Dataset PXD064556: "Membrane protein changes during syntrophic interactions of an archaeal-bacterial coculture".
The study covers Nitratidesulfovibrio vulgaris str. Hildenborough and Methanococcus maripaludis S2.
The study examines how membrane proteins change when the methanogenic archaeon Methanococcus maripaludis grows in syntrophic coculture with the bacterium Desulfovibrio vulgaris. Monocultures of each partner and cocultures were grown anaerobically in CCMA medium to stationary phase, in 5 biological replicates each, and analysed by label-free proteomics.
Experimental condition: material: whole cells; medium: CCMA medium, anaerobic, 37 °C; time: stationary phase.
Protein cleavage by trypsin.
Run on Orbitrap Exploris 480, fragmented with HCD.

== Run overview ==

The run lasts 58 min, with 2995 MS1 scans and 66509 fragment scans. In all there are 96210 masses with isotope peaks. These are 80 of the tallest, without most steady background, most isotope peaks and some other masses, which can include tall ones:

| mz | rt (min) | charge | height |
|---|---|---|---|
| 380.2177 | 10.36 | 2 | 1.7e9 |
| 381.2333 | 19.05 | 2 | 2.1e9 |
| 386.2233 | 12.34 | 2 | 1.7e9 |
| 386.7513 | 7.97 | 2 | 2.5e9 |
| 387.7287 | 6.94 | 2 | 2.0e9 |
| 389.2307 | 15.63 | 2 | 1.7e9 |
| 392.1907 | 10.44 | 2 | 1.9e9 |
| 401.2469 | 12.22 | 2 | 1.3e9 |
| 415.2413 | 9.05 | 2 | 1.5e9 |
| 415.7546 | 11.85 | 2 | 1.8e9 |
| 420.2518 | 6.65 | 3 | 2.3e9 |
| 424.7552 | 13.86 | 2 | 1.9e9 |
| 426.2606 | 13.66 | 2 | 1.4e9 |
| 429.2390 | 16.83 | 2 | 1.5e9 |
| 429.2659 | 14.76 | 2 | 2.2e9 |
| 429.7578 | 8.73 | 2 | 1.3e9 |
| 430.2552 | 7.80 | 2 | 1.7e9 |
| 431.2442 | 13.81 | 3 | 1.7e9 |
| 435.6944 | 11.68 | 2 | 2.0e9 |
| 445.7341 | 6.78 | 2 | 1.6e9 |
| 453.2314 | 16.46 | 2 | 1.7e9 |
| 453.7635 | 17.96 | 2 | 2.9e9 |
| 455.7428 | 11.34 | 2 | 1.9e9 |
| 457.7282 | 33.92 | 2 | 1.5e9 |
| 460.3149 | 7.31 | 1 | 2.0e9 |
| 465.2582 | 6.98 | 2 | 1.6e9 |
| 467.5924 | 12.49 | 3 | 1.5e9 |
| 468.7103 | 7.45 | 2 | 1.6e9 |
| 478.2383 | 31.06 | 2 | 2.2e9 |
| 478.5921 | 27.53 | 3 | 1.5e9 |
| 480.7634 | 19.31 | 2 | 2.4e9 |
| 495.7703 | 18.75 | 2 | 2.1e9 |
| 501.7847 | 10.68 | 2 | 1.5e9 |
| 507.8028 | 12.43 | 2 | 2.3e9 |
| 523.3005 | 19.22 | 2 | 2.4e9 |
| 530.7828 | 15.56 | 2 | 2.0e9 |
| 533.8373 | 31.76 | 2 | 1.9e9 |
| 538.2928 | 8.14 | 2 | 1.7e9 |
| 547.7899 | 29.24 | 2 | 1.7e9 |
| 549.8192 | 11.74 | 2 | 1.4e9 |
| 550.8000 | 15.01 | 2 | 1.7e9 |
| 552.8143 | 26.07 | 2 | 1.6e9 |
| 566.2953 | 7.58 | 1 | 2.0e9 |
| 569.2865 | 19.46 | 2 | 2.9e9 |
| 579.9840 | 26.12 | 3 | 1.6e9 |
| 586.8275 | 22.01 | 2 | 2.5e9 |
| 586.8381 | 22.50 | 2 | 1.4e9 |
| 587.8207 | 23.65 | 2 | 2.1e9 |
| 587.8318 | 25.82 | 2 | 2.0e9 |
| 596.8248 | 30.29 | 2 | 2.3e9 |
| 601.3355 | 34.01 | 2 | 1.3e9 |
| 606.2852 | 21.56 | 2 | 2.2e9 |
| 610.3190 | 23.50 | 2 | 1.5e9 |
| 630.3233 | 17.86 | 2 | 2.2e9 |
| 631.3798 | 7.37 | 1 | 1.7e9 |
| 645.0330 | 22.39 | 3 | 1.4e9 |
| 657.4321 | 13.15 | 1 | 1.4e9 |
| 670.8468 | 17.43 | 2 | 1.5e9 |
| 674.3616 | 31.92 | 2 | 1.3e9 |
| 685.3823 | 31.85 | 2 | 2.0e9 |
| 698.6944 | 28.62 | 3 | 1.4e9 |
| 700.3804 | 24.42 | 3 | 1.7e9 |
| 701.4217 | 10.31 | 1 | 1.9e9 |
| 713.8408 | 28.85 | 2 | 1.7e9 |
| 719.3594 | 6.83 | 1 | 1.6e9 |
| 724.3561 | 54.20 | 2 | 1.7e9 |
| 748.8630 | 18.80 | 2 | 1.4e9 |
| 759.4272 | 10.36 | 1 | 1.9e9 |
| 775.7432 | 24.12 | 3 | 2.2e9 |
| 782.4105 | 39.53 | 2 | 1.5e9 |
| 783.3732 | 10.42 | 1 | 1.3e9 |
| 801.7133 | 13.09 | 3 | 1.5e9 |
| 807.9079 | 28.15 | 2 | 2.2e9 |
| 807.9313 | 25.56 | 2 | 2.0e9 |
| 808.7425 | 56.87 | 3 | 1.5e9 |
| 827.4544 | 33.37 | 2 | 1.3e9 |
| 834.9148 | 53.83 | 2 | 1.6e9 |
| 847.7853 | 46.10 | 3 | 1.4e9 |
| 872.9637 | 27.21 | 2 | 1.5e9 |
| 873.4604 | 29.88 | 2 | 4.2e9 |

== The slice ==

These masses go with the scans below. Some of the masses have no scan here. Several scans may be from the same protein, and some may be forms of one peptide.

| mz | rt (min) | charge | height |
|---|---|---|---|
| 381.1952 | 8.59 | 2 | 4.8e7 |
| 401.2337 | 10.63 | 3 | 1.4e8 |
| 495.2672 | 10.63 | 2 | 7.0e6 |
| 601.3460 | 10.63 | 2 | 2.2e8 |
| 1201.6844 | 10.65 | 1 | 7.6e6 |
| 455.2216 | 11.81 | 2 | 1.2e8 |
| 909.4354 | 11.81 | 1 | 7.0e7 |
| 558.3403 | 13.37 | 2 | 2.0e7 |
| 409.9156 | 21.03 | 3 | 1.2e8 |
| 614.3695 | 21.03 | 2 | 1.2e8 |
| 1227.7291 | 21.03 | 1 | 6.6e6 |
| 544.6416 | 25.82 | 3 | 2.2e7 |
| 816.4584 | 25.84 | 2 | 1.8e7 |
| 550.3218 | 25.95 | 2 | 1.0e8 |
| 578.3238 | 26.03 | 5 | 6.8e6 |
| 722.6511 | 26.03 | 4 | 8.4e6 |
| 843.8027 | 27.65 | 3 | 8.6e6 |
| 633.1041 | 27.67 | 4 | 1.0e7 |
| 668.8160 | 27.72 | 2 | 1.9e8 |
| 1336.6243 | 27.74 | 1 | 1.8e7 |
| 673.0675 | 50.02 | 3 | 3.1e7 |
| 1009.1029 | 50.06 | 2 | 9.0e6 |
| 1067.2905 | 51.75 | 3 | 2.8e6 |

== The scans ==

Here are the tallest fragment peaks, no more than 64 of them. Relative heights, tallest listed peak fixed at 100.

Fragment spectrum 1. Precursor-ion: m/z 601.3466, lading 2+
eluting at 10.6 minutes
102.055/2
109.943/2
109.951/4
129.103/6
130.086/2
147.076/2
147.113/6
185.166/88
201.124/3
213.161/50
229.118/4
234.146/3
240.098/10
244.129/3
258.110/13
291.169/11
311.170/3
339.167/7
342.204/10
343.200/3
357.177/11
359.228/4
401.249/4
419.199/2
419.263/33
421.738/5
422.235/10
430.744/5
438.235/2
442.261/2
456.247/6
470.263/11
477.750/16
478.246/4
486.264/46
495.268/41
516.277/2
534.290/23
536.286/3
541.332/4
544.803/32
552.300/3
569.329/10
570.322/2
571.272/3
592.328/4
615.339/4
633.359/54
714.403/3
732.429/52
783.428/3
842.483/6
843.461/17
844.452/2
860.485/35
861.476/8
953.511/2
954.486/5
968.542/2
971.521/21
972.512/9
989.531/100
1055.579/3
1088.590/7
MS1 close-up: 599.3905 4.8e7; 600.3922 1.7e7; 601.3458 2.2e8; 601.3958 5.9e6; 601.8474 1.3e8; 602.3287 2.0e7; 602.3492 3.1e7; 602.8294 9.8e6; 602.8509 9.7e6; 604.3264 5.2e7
Peak annotations:
ion	m/z
y1 +K	147.113
y2 +S	234.146
y3 +G	291.169
y4 +K	419.263
y5 +D	534.290
y6 +V	633.359
y7 +V	732.429
y8 +Q	860.485
y8 2+	430.744
y9 +E	989.531
y9 2+	495.268
y10 +V	1088.590
y10 2+	544.803
b2 +LV	213.161
b3 +E	342.204
b4 +Q	470.263
b5 +V	569.329
b7 +VD	783.428
b9 +KG	968.542
b10 +S	1055.579
y1-H2O	129.103
y1-NH3	130.086
y4-H2O	401.249
y5-H2O	516.277
y8-H2O	842.483
y8-NH3	843.461
y8-H2O 2+	421.738
y8-NH3 2+	422.235
y9-H2O	971.521
y9-NH3	972.512
y9-H2O 2+	486.264
y10-NH3 2+	536.286
b5-NH3	552.300
a2	185.166
internal VE-CO	201.124
internal VE	229.118
internal EQ-H2O	240.098
internal DK	244.129
internal EQ	258.110
internal VEQ-H2O	339.167
internal VDK	343.200
internal VEQ	357.177
internal VEQV	456.247
imm. E	102.055
Proposed peptide: LVEQVVDKGSK, 0.99

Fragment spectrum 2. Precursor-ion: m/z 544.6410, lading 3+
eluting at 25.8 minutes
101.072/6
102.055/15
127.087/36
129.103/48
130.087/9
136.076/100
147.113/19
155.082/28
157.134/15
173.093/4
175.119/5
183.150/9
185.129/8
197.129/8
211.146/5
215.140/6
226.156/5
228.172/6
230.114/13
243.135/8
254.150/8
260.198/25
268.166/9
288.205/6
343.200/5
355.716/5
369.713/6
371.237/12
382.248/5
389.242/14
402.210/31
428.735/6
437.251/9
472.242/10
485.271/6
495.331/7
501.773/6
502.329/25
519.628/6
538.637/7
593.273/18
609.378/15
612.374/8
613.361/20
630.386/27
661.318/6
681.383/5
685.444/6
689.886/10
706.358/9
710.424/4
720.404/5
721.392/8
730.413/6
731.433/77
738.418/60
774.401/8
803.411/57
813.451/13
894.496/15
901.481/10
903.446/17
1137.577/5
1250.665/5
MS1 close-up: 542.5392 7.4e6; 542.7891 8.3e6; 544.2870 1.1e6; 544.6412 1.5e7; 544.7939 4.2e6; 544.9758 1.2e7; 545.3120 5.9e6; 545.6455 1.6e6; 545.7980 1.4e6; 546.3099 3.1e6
Peak annotations:
ion	m/z
y1 +K	147.113
y2 +L	260.198
y3 +E	389.242
y4 +I	502.329
y5 +Q	630.386
y6 +T	731.433
y7 +Y	894.496
y9 +NE	1137.577
y10 +I	1250.665
y11 2+ +K	689.886
b2 +GP	155.082
b3 +V	254.150
b4 +K	382.248
b5 +I	495.331
b6 +N	609.378
b7 +E	738.418
b7 2+	369.713
b8 +Y	901.481
b9 2+ +T	501.773
y1-H2O	129.103
y1-NH3	130.087
y5-H2O	612.374
y5-NH3	613.361
y12-H2O 2+	730.413
b7-H2O	720.404
b7-NH3	721.392
a2	127.087
a3	226.156
a7	710.424
prec-H2O 3+	538.637
internal PV	197.129
internal IE-CO	215.140
internal VK	228.172
internal TQ	230.114
internal IE	243.135
internal TQI	343.200
internal TQIE	472.242
internal KINE	485.271
imm. Q	101.072
imm. E	102.055
imm. Y	136.076
Proposed peptide: GPVKINEYTQIELK, 0.99

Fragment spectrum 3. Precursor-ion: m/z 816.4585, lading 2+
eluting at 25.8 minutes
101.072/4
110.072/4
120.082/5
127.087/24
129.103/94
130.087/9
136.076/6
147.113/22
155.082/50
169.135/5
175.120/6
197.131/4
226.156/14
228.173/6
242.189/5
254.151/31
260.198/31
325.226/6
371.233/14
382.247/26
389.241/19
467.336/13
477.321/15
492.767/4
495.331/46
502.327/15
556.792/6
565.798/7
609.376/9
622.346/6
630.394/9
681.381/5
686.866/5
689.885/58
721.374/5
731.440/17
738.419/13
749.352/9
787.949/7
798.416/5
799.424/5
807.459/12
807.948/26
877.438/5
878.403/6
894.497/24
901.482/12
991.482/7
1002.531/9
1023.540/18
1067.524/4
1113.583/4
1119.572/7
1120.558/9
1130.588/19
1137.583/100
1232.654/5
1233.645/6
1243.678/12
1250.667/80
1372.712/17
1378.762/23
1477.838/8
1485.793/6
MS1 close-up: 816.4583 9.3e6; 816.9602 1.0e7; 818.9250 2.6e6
The same neutral mass as scan 2, at another charge and at about the same time. Recurring here: that scan's y1, y2, y3, y4, y7, y9, y10 and y11 2+.
Peak annotations:
ion	m/z
y1 +K	147.113
y2 +L	260.198
y3 +E	389.241
y4 +I	502.327
y7 +YTQ	894.497
y8 +E	1023.540
y9 +N	1137.583
y10 +I	1250.667
y11 +K	1378.762
y11 2+	689.885
y12 +V	1477.838
y13 2+ +P	787.949
b2 +GP	155.082
b3 +V	254.151
b4 +K	382.247
b5 +I	495.331
b6 +N	609.376
b7 +E	738.419
b8 +Y	901.482
b9 +T	1002.531
b10 +Q	1130.588
b10 2+	565.798
b11 +I	1243.678
b11 2+	622.346
b12 +E	1372.712
b12 2+	686.866
b13 +L	1485.793
y1-H2O	129.103
y1-NH3	130.087
y2-H2O	242.189
y3-H2O	371.233
y9-H2O	1119.572
y9-NH3	1120.558
y10-H2O	1232.654
y10-NH3	1233.645
b5-H2O	477.321
b9-H2O 2+	492.767
b10-H2O 2+	556.792
a2	127.087
a3	226.156
a5	467.336
prec-H2O 2+	807.459
prec-NH3 2+	807.948
internal PV-CO	169.135
internal PV	197.131
internal VK	228.173
internal PVK	325.226
imm. Q	101.072
imm. Y	136.076
Proposed peptide: GPVKINEYTQIELK, 0.99

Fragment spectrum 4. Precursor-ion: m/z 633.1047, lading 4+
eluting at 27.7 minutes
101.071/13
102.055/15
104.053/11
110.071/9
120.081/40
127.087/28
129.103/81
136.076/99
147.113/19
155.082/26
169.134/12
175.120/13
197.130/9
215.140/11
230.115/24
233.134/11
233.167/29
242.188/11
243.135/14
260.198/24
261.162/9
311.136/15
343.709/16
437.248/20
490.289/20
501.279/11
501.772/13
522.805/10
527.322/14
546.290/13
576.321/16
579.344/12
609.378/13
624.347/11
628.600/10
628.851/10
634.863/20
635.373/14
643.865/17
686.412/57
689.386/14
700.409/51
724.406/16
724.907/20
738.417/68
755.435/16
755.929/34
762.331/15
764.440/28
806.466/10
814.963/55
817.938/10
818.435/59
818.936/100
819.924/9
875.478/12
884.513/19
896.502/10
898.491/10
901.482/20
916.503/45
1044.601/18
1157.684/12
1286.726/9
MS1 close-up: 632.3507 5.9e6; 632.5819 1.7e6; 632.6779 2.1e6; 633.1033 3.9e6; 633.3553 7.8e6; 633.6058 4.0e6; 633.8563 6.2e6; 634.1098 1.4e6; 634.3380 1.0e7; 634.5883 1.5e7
Compared with scan 3, this peptide measures about 897.49 Da heavier. The peaks in common include that scan's b2, b6, b7, b8, y1 and y2. Shifted by that mass: that scan's y3 to 1286.726 (y11 here).
Peak annotations:
ion	m/z
y1 +K	147.113
y2 +L	260.198
y4 +TE	490.289
y6 +PV	686.412
y6 2+	343.709
y8 +TE	916.503
y9 +K	1044.601
y9 2+	522.805
y10 +L	1157.684
y10 2+	579.344
y11 +E	1286.726
y11 2+	643.865
y12 2+ +I	700.409
y13 2+ +Q	764.440
y14 2+ +T	814.963
y15 2+ +Y	896.502
b2 +GP	155.082
b6	609.378
b7 +E	738.417
b8 +Y	901.482
b9 2+ +T	501.772
y1-H2O	129.103
y2-H2O	242.188
y8-H2O	898.491
y11-H2O 2+	634.863
y13-H2O 2+	755.435
y13-NH3 2+	755.929
a2	127.087
prec-H2O 4+	628.600
prec-NH3 4+	628.851
internal PV-CO	169.134
internal PV	197.130
internal IE-CO	215.140
internal TQ	230.115
internal IE	243.135
imm. Q	101.071
imm. E	102.055
imm. Y	136.076
Proposed peptide: GPVKINEYTQIELKTEPVTELK, 0.99

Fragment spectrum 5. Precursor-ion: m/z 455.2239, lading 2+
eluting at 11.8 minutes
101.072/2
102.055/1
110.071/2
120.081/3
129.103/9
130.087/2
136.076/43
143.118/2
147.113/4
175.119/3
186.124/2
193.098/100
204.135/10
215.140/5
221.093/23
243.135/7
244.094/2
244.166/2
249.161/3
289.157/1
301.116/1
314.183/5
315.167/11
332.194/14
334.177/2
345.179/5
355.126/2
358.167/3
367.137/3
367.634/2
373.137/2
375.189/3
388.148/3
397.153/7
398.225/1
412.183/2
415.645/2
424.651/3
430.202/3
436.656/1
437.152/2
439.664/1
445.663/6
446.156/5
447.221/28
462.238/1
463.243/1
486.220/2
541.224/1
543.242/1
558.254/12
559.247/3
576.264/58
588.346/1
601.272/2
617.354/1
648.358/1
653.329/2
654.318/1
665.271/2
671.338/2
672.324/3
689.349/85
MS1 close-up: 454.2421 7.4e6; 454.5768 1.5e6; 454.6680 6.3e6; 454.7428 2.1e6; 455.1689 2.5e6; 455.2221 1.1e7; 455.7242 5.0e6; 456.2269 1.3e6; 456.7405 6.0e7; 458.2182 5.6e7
Peak annotations:
ion	m/z
y1 +K	147.113
y2 +G	204.135
y3 +Q	332.194
y4 +D	447.221
y5 +E	576.264
y6 +L	689.349
y6 2+	345.179
b2 +GY	221.093
b3 +L	334.177
y1-H2O	129.103
y1-NH3	130.087
y2-H2O	186.124
y3-H2O	314.183
y3-NH3	315.167
y5-H2O	558.254
y6-H2O	671.338
y6-NH3	672.324
a2	193.098
internal LE-CO	215.140
internal LE	243.135
internal DQ	244.094
internal DQG	301.116
internal EDQ-H2O	355.126
internal EDQ	373.137
internal LEDQ	486.220
imm. Q	101.072
imm. E	102.055
imm. Y	136.076
Proposed peptide: GYLEDQGK, 0.99

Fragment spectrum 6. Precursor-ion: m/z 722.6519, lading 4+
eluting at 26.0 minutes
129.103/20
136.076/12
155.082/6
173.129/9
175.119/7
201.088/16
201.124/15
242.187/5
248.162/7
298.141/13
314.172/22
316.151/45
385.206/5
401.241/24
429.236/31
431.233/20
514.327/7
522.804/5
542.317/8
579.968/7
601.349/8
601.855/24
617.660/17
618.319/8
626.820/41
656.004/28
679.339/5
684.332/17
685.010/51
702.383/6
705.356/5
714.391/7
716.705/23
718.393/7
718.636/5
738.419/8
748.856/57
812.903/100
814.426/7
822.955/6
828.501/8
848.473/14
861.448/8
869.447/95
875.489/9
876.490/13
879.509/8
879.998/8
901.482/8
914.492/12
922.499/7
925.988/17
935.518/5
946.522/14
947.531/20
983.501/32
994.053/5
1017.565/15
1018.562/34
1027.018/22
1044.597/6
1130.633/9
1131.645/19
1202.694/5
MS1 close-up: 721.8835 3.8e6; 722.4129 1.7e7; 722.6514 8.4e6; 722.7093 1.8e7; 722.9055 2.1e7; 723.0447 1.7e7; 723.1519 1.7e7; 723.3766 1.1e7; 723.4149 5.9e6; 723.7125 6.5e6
Against scan 4, the neutral mass is about 358.19 Da heavier. Recurring here: that scan's b2, b7 and b8. Shifted by that mass, divided by the ion's charge: scan 4's y4 to 848.473 (y7 here), y6 to 1044.597 (y9 here), y6 2+ to 522.804 (y9 2+ here), y11 2+ to 822.955 (y14 2+ here), y12 2+ to 879.509 (y15 2+ here).
Peak annotations:
ion	m/z
y2 +TK	248.162
y7	848.473
y8 +V	947.531
y9 +P	1044.597
y9 2+	522.804
y14 2+	822.955
y15 2+ +I	879.509
y17 2+ +TQ	994.053
b2 +GP	155.082
b7	738.419
b8 +Y	901.482
b16 2+	922.499
b19 3+ +PVT	714.391
b24 3+	914.492
y1-H2O	129.103
y5-NH3	601.349
prec-NH3 4+	718.393
imm. Y	136.076
Proposed peptide: GPVKINEYTQIELKTEPVTELKETK, 0.90
Probably co-isolated: LSDILKEDYIDREVGSGTR (3+, m/z 722.71): y1 175.119, b2 201.124, b3 316.151, b4 429.236, b5 542.317, y7 705.356

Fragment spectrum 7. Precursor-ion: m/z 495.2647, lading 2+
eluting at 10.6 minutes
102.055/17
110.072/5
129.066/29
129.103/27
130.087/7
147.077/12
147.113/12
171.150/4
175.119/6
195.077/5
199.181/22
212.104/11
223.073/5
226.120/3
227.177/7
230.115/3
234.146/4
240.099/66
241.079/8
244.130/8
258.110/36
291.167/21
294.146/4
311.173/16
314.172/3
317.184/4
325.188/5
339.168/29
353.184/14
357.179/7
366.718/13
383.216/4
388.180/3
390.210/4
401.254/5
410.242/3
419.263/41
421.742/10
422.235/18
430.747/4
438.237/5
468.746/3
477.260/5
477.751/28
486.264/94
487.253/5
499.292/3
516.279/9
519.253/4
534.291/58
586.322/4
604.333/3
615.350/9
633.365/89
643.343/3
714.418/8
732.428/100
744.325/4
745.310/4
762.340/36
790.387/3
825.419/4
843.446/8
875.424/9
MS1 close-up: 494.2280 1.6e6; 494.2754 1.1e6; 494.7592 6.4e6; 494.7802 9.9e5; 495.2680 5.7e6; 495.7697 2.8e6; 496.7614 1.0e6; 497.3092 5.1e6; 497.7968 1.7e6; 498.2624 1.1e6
Against scan 1, the neutral mass is about 212.16 Da lighter. The two peak together, so the shorter may have broken off the longer in the ion source. Recurring here: scan 1's y1, y2, y3, y4, y5, y6, y7 and y8 2+.
Peak annotations:
ion	m/z
y1 +K	147.113
y2 +S	234.146
y3 +G	291.167
y4 +K	419.263
y5 +D	534.291
y6 +V	633.365
y6 2+	317.184
y7 +V	732.428
y7 2+	366.718
y8 2+ +Q	430.747
b2 +EQ	258.110
b3 +V	357.179
y1-H2O	129.103
y1-NH3	130.087
y4-H2O	401.254
y5-H2O	516.279
y6-H2O	615.350
y7-H2O	714.418
y8-H2O 2+	421.742
y8-NH3 2+	422.235
b2-H2O	240.099
b3-H2O	339.168
b4-H2O	438.237
b8-H2O	825.419
a1	102.055
a2	230.115
prec-H2O 2+	486.264
internal DK	244.130
internal VVD	314.172
Proposed peptide: EQVVDKGSK, 0.90

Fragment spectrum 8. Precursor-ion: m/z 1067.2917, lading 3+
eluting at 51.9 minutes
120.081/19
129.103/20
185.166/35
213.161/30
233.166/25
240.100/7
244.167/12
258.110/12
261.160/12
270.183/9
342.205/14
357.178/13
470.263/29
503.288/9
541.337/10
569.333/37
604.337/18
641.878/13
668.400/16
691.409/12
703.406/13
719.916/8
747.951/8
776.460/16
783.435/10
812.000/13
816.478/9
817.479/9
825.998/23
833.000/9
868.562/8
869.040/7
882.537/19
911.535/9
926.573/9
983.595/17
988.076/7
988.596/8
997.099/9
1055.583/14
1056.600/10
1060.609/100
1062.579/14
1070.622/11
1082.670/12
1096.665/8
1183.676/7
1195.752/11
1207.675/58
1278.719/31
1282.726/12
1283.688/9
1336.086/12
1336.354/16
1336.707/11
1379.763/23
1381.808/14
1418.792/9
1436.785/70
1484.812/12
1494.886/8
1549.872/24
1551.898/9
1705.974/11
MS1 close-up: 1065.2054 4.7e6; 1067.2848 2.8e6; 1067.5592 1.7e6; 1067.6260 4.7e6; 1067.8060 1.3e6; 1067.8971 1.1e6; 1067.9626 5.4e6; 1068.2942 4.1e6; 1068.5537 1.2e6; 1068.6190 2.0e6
Compared with scan 1, the neutral mass is about 1998.17 Da heavier. The peaks in common include that scan's b2, b3, b4, b5, b7 and b10.
Peak annotations:
ion	m/z
y2 +PK	244.167
y5 +GTT	503.288
y6 +T	604.337
y7 +V	703.406
y8 +I	816.478
y10 +PF	1060.609
y11 +F	1207.675
y12 +A	1278.719
y13 +T	1379.763
y14 +G	1436.785
y15 +L	1549.872
y17 +GV	1705.974
b2 +LV	213.161
b3 +E	342.205
b4 +Q	470.263
b5 +V	569.333
b6 +V	668.400
b7 +D	783.435
b8 +K	911.535
b10 +GS	1055.583
b11 +K	1183.676
b12 +V	1282.726
b12 2+	641.878
b13 +V	1381.808
b13 2+	691.409
b14 +I	1494.886
b14 2+	747.951
b15 +G	1551.898
b15 2+	776.460
b16 2+ +V	825.998
b17 2+ +L	882.537
b20 2+ +GTA	997.099
b21 2+ +F	1070.622
y1-H2O	129.103
y14-H2O	1418.792
b16-NH3 2+	817.479
b20-H2O 2+	988.076
b20-NH3 2+	988.596
a2	185.166
a5	541.337
internal FI-CO	233.166
internal EQ-H2O	240.100
internal EQ	258.110
internal FI	261.160
internal VIG	270.183
internal VEQ	357.178
imm. F	120.081
Proposed peptide: LVEQVVDKGSKVVIGVLGTAFPFIVTGTTPK, 0.99

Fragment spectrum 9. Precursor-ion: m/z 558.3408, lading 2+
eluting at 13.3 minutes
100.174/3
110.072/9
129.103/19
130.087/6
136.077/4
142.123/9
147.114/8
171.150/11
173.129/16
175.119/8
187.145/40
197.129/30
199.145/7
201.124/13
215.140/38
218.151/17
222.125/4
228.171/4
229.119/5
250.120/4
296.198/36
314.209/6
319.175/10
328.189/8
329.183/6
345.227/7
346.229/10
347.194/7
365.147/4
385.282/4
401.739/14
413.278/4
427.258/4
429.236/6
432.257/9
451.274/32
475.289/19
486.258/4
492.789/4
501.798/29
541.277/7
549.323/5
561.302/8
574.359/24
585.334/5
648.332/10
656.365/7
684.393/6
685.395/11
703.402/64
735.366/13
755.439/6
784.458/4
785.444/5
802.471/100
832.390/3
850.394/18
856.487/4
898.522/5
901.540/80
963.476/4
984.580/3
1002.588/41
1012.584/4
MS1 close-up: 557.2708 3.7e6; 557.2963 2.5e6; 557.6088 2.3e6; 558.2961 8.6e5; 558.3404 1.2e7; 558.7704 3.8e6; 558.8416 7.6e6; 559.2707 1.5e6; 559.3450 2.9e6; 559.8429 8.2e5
Peak annotations:
ion	m/z
y1 +K	147.114
y2 +A	218.151
y3 +E	347.194
y4 +K	475.289
y5 +V	574.359
y6 +E	703.402
y7 +V	802.471
y7 2+	401.739
y8 +V	901.540
y8 2+	451.274
y9 +T	1002.588
y9 2+	501.798
b2 +IT	215.140
b3 +V	314.209
b4 +V	413.278
b8	898.522
y1-H2O	129.103
y1-NH3	130.087
y2-NH3	201.124
y3-H2O	329.183
y6-H2O	685.395
y7-H2O	784.458
y7-NH3	785.444
y9-H2O	984.580
y9-H2O 2+	492.789
b2-H2O	197.129
b3-H2O	296.198
a2	187.145
a4	385.282
internal VV-CO	171.150
internal VV	199.145
internal VK	228.171
internal VE	229.119
internal VVE	328.189
internal VVEV	427.258
internal TVVE	429.236
internal EVKE	486.258
Proposed peptide: ITVVEVKEAK, 0.99

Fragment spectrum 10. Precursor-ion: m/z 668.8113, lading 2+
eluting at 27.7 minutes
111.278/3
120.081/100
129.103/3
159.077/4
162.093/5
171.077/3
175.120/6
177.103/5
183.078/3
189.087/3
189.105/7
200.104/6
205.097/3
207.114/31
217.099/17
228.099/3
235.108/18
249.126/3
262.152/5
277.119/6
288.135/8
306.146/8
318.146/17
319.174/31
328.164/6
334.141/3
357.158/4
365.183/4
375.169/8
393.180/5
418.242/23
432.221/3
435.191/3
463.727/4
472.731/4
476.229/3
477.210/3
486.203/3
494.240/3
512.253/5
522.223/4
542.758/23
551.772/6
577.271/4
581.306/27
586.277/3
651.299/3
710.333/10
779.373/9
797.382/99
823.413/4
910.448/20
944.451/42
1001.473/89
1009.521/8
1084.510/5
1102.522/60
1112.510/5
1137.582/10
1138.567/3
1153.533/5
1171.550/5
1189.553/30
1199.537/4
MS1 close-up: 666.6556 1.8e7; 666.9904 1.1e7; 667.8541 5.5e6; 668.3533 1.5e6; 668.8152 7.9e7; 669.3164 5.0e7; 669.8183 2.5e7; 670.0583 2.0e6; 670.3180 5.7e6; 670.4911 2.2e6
Peak annotations:
ion	m/z
y1 +R	175.120
y2 +S	262.152
y3 +G	319.174
y4 +V	418.242
y5 +Y	581.306
y7 +ES	797.382
y8 +F	944.451
y8 2+	472.731
y9 +G	1001.473
y10 +T	1102.522
y11 +S	1189.553
b2 +FS	235.108
b4 +TG	393.180
y7-H2O	779.373
y8-H2O 2+	463.727
y10-H2O	1084.510
y10-H2O 2+	542.758
y11-H2O	1171.550
y11-H2O 2+	586.277
b2-H2O	217.099
b3-H2O	318.146
b4-H2O	375.169
a2	207.114
a4	365.183
internal TG	159.077
internal ST-H2O	171.077
internal GF-CO	177.103
internal ST	189.087
internal GF	205.097
internal FE-CO	249.126
internal FE	277.119
internal TGF-H2O	288.135
internal TGF	306.146
internal GFE	334.141
internal TGFE	435.191
imm. F	120.081
Proposed peptide: FSTGFESYVGSR, 0.90
Probably co-isolated: AQQVSIFMGAER (2+, m/z 668.84): b2 200.104, b3 328.164, y4 432.221, y6 710.333, y7 823.413, y8 910.448, y9 1009.521, y10 1137.582

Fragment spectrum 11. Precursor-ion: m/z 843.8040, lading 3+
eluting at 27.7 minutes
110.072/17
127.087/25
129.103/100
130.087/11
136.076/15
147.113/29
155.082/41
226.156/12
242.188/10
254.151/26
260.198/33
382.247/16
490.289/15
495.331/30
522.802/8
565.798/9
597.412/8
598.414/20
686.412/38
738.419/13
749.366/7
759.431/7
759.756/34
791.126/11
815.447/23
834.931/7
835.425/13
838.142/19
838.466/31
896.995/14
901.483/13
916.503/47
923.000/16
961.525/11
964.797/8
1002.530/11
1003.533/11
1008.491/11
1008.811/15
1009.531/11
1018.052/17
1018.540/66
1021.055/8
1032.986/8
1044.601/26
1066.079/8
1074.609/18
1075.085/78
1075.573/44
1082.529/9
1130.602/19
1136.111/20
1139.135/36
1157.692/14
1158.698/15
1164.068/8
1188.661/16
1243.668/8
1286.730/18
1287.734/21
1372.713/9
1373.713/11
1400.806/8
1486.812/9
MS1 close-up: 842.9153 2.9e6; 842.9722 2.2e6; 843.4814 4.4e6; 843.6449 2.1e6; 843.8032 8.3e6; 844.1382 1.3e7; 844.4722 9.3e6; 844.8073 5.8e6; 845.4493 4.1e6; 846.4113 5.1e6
The same neutral mass as scan 4, in a different charge state and at about the same time. Recurring here: that scan's y2, y4, y6, y8, y9, y9 2+, y10 and y11.
Peak annotations:
ion	m/z
y1 +K	147.113
y2 +L	260.198
y4 +TE	490.289
y6 +PV	686.412
y7 +E	815.447
y8 +T	916.503
y9 +K	1044.601
y9 2+	522.802
y10 +L	1157.692
y11 +E	1286.730
b2 +GP	155.082
b3 +V	254.151
b4 +K	382.247
b5 +I	495.331
b7 +NE	738.419
b8 +Y	901.483
b9 +T	1002.530
b10 2+ +Q	565.798
b11 +I	1243.668
b12 +E	1372.713
y1-H2O	129.103
y1-NH3	130.087
y2-H2O	242.188
y17-NH3 2+	1009.531
a2	127.087
a3	226.156
imm. Y	136.076
b9 isotope	1003.533
y10 isotope	1158.698
y11 isotope	1287.734
b12 isotope	1373.713
Proposed peptide: GPVKINEYTQIELKTEPVTELK, 0.99

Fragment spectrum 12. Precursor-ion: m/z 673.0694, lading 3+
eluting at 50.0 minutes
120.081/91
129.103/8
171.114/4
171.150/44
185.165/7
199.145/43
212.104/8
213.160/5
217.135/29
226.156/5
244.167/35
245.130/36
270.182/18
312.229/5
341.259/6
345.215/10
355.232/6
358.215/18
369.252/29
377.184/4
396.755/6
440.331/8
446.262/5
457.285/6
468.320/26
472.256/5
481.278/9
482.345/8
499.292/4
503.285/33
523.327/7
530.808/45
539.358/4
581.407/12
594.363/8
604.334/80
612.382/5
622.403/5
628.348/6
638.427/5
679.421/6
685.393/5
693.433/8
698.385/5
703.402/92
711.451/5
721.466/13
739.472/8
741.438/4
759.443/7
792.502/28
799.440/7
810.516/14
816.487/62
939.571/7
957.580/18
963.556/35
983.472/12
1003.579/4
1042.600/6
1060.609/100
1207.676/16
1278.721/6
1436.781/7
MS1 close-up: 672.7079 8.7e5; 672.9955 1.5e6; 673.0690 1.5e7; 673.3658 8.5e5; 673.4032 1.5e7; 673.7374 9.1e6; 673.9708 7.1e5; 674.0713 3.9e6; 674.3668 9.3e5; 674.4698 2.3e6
Relative to scan 8, the neutral mass is about 1182.67 Da lighter. The peaks in common include scan 8's y5, y6, y7, y8, y10, y11, y12 and y14. Moved by the same mass: scan 8's b13 to 199.145 (b2 here).
Peak annotations:
ion	m/z
y2 +PK	244.167
y3 +T	345.215
y4 +T	446.262
y5 +G	503.285
y6 +T	604.334
y7 +V	703.402
y8 +I	816.487
y9 +F	963.556
y10 +P	1060.609
y10 2+	530.808
y11 +F	1207.676
y12 +A	1278.721
y14 +GT	1436.781
b2 +VV	199.145
b3 +I	312.229
b4 +G	369.252
b5 +V	468.320
b6 +L	581.407
b7 +G	638.427
b8 +T	739.472
b9 +A	810.516
b10 +F	957.580
y1-H2O	129.103
y2-H2O	226.156
y7-H2O	685.393
y10-H2O	1042.600
b8-H2O	721.466
b9-H2O	792.502
b10-H2O	939.571
a2	171.150
a4	341.259
internal IG	171.114
internal VI-CO	185.165
internal VI	213.160
internal FP-CO	217.135
internal FP	245.130
internal VIG	270.182
internal PFI	358.215
internal GTAF	377.184
internal PFIV	457.285
imm. F	120.081
Proposed peptide: VVIGVLGTAFPFIVTGTTPK, 0.99

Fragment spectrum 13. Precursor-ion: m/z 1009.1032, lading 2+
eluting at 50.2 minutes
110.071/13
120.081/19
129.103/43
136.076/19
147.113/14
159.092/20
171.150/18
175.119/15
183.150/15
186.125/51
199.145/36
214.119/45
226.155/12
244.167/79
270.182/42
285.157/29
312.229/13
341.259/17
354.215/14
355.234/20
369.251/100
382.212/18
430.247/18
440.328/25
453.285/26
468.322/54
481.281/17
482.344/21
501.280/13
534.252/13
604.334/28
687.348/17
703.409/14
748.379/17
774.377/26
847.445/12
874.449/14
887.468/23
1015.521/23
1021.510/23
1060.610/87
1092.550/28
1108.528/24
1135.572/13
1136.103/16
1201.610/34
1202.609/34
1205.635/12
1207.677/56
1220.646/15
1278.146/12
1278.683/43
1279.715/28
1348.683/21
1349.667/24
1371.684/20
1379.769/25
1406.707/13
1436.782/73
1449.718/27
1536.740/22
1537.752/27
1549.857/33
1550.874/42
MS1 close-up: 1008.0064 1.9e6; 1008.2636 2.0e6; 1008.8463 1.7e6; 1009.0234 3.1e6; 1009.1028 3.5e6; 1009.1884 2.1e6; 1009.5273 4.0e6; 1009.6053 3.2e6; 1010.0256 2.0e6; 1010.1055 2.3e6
The same neutral mass as scan 12, in a different charge state and at about the same time. Recurring here: scan 12's b4, b5, y2, y6, y7, y10, y11 and y14.
Peak annotations:
ion	m/z
y1 +K	147.113
y2 +P	244.167
y6	604.334
y7 +V	703.409
y10 +PFI	1060.610
y11 +F	1207.677
y13 +TA	1379.769
y14 +G	1436.782
y15 +L	1549.857
b2 +VV	199.145
b3 +I	312.229
b4 +G	369.251
b5 +V	468.322
y1-H2O	129.103
y2-H2O	226.155
a2	171.150
a4	341.259
a5	440.328
internal VIG	270.182
imm. F	120.081
y15 isotope	1550.874
Proposed peptide: VVIGVLGTAFPFIVTGTTPK, 0.90
Probably co-isolated: VGGGPLSTFWQLSGEAWPK (2+, m/z 1009.03): b3 214.119, y3 430.247, b6 481.281, y6 687.348, y7 774.377, y8 887.468, y9 1015.521, y10 1201.610, y11 1348.683, y12 1449.718

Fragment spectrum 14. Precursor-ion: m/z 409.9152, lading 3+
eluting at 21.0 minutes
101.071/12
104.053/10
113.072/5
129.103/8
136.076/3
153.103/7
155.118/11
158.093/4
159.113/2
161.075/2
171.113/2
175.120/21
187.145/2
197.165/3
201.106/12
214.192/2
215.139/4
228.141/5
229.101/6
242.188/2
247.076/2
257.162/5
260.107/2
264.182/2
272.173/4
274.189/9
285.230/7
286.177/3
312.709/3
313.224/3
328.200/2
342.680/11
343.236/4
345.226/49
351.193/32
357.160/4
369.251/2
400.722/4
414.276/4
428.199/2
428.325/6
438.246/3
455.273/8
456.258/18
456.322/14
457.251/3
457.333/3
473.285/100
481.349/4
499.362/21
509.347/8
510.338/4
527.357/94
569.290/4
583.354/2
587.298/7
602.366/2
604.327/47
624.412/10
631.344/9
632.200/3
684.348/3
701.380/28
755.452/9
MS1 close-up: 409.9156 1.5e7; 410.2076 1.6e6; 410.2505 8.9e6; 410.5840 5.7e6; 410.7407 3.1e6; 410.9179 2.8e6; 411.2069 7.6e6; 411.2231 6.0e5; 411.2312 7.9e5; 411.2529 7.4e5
Peak annotations:
ion	m/z
y1 +R	175.120
y2 +V	274.189
y3 +A	345.226
y4 +Q	473.285
y5 +M	604.327
y6 +P	701.380
y6 2+	351.193
b2 +KI	242.188
b3 +T	343.236
b4 +L	456.322
b5 +A	527.357
b5 2+	264.182
b6 +P	624.412
b6 2+	312.709
b7 +M	755.452
y1-NH3	158.093
y2-NH3	257.162
y3-NH3	328.200
y4-H2O	455.273
y4-NH3	456.258
y5-NH3	587.298
y6-NH3	684.348
y6-NH3 2+	342.680
b5-H2O	509.347
a2	214.192
a4	428.325
a5	499.362
internal AV	171.113
internal IT-CO	187.145
internal PM-CO	201.106
internal IT	215.139
internal PM	229.101
internal MQ	260.107
internal TLA	286.177
internal PMQ	357.160
internal APMQ	428.199
imm. Q	101.071
imm. M	104.053
Proposed peptide: KITLAPMQAVR, 0.99

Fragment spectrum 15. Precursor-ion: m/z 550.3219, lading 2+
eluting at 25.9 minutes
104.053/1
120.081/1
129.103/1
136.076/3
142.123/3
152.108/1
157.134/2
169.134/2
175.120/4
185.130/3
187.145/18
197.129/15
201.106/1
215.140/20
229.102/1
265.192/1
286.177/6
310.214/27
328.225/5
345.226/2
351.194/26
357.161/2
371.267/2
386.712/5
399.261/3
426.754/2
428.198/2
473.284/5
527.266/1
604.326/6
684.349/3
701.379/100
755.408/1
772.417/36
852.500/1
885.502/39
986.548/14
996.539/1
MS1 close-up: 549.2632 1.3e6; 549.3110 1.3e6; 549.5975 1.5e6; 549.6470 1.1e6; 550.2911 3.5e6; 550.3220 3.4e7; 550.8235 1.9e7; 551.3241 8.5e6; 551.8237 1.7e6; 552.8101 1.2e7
Against scan 14, the neutral mass is about 128.09 Da lighter. Shared peaks include scan 14's y1, y3, y4, y5, y6 and y6 2+. Shifted by that mass: scan 14's b3 to 215.140 (b2 here), b4 to 328.225 (b3 here), b5 to 399.261 (b4 here).
Peak annotations:
ion	m/z
y1 +R	175.120
y3 +AV	345.226
y4 +Q	473.284
y5 +M	604.326
y6 +P	701.379
y6 2+	351.194
y7 +A	772.417
y7 2+	386.712
y8 +L	885.502
y9 +T	986.548
b2 +IT	215.140
b3 +L	328.225
b4 +A	399.261
y6-NH3	684.349
b2-H2O	197.129
b3-H2O	310.214
a2	187.145
a4	371.267
internal LA-CO	157.134
internal LA	185.130
internal PM-CO	201.106
internal PM	229.102
internal TLA	286.177
internal PMQ	357.161
internal APMQ	428.198
internal PMQAV	527.266
imm. M	104.053
Proposed peptide: ITLAPMQAVR, 0.99

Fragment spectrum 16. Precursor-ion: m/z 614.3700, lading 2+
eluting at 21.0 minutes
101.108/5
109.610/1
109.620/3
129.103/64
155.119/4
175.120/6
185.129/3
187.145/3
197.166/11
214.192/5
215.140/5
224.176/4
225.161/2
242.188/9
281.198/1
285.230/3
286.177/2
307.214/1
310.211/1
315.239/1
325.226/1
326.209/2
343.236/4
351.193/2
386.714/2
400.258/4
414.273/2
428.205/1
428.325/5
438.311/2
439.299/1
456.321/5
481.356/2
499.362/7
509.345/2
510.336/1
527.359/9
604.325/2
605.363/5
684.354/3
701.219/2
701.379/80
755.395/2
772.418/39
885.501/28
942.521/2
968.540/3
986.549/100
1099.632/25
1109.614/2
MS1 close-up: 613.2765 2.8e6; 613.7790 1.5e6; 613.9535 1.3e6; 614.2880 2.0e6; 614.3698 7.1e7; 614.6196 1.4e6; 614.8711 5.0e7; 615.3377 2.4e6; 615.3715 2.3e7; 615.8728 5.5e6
The same neutral mass as scan 14, at another charge and at about the same time. Recurring here: scan 14's b2, b3, b4, b5, y1, y5, y6 and y6 2+.
Peak annotations:
ion	m/z
y1 +R	175.120
y5	604.325
y6 +P	701.379
y6 2+	351.193
y7 +A	772.418
y7 2+	386.714
y8 +L	885.501
y9 +T	986.549
y10 +I	1099.632
b2 +KI	242.188
b3 +T	343.236
b4 +L	456.321
b5 +A	527.359
y6-NH3	684.354
y7-NH3	755.395
y9-H2O	968.540
b2-H2O	224.176
b2-NH3	225.161
b3-H2O	325.226
b3-NH3	326.209
b4-H2O	438.311
b5-H2O	509.345
b5-NH3	510.336
a1	101.108
a2	214.192
a3	315.239
a4	428.325
a5	499.362
prec-H2O 2+	605.363
internal LA	185.129
internal IT-CO	187.145
internal IT	215.140
internal TLA	286.177
Proposed peptide: KITLAPMQAVR, 0.99

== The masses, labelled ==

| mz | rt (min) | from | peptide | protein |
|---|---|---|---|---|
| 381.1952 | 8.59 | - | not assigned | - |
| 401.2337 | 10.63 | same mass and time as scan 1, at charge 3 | LVEQVVDKGSK | CDC48 cell division cycle protein family member (Q6M0U2) |
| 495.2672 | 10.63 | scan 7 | EQVVDKGSK | CDC48 cell division cycle protein family member (Q6M0U2) |
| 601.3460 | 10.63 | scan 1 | LVEQVVDKGSK | CDC48 cell division cycle protein family member (Q6M0U2) |
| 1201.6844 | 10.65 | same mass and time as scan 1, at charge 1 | LVEQVVDKGSK | CDC48 cell division cycle protein family member (Q6M0U2) |
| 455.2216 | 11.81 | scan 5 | GYLEDQGK | CDC48 cell division cycle protein family member (Q6M0U2) |
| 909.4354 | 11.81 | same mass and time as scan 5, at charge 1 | GYLEDQGK | CDC48 cell division cycle protein family member (Q6M0U2) |
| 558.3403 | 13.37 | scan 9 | ITVVEVKEAK | CDC48 cell division cycle protein family member (Q6M0U2) |
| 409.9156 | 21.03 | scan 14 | KITLAPMQAVR | CDC48 cell division cycle protein family member (Q6M0U2) |
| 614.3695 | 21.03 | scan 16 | KITLAPMQAVR | CDC48 cell division cycle protein family member (Q6M0U2) |
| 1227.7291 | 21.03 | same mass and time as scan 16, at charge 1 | KITLAPMQAVR | CDC48 cell division cycle protein family member (Q6M0U2) |
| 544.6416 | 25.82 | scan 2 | GPVKINEYTQIELK | CDC48 cell division cycle protein family member (Q6M0U2) |
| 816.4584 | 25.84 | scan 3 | GPVKINEYTQIELK | CDC48 cell division cycle protein family member (Q6M0U2) |
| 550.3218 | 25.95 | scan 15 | ITLAPMQAVR | CDC48 cell division cycle protein family member (Q6M0U2) |
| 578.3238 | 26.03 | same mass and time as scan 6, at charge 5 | GPVKINEYTQIELKTEPVTELKETK | CDC48 cell division cycle protein family member (Q6M0U2) |
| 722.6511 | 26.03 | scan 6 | GPVKINEYTQIELKTEPVTELKETK | CDC48 cell division cycle protein family member (Q6M0U2) |
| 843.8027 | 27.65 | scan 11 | GPVKINEYTQIELKTEPVTELK | CDC48 cell division cycle protein family member (Q6M0U2) |
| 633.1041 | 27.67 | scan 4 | GPVKINEYTQIELKTEPVTELK | CDC48 cell division cycle protein family member (Q6M0U2) |
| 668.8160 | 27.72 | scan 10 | FSTGFESYVGSR | CDC48 cell division cycle protein family member (Q6M0U2) |
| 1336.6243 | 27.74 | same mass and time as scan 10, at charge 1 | FSTGFESYVGSR | CDC48 cell division cycle protein family member (Q6M0U2) |
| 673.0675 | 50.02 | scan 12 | VVIGVLGTAFPFIVTGTTPK | CDC48 cell division cycle protein family member (Q6M0U2) |
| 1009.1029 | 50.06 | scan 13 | VVIGVLGTAFPFIVTGTTPK | CDC48 cell division cycle protein family member (Q6M0U2) |
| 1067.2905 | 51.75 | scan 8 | LVEQVVDKGSKVVIGVLGTAFPFIVTGTTPK | CDC48 cell division cycle protein family member (Q6M0U2) |

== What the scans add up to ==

- Scans 1, 2, 3, 4, 5, 6, 7, 8, 9, 10, 11, 12, 13, 14, 15 and 16: 12 peptides of CDC48 cell division cycle protein family member (MMP0176, Q6M0U2, Methanococcus maripaludis). These scans cover residues 52-59 and 82-170 of its 788 residues.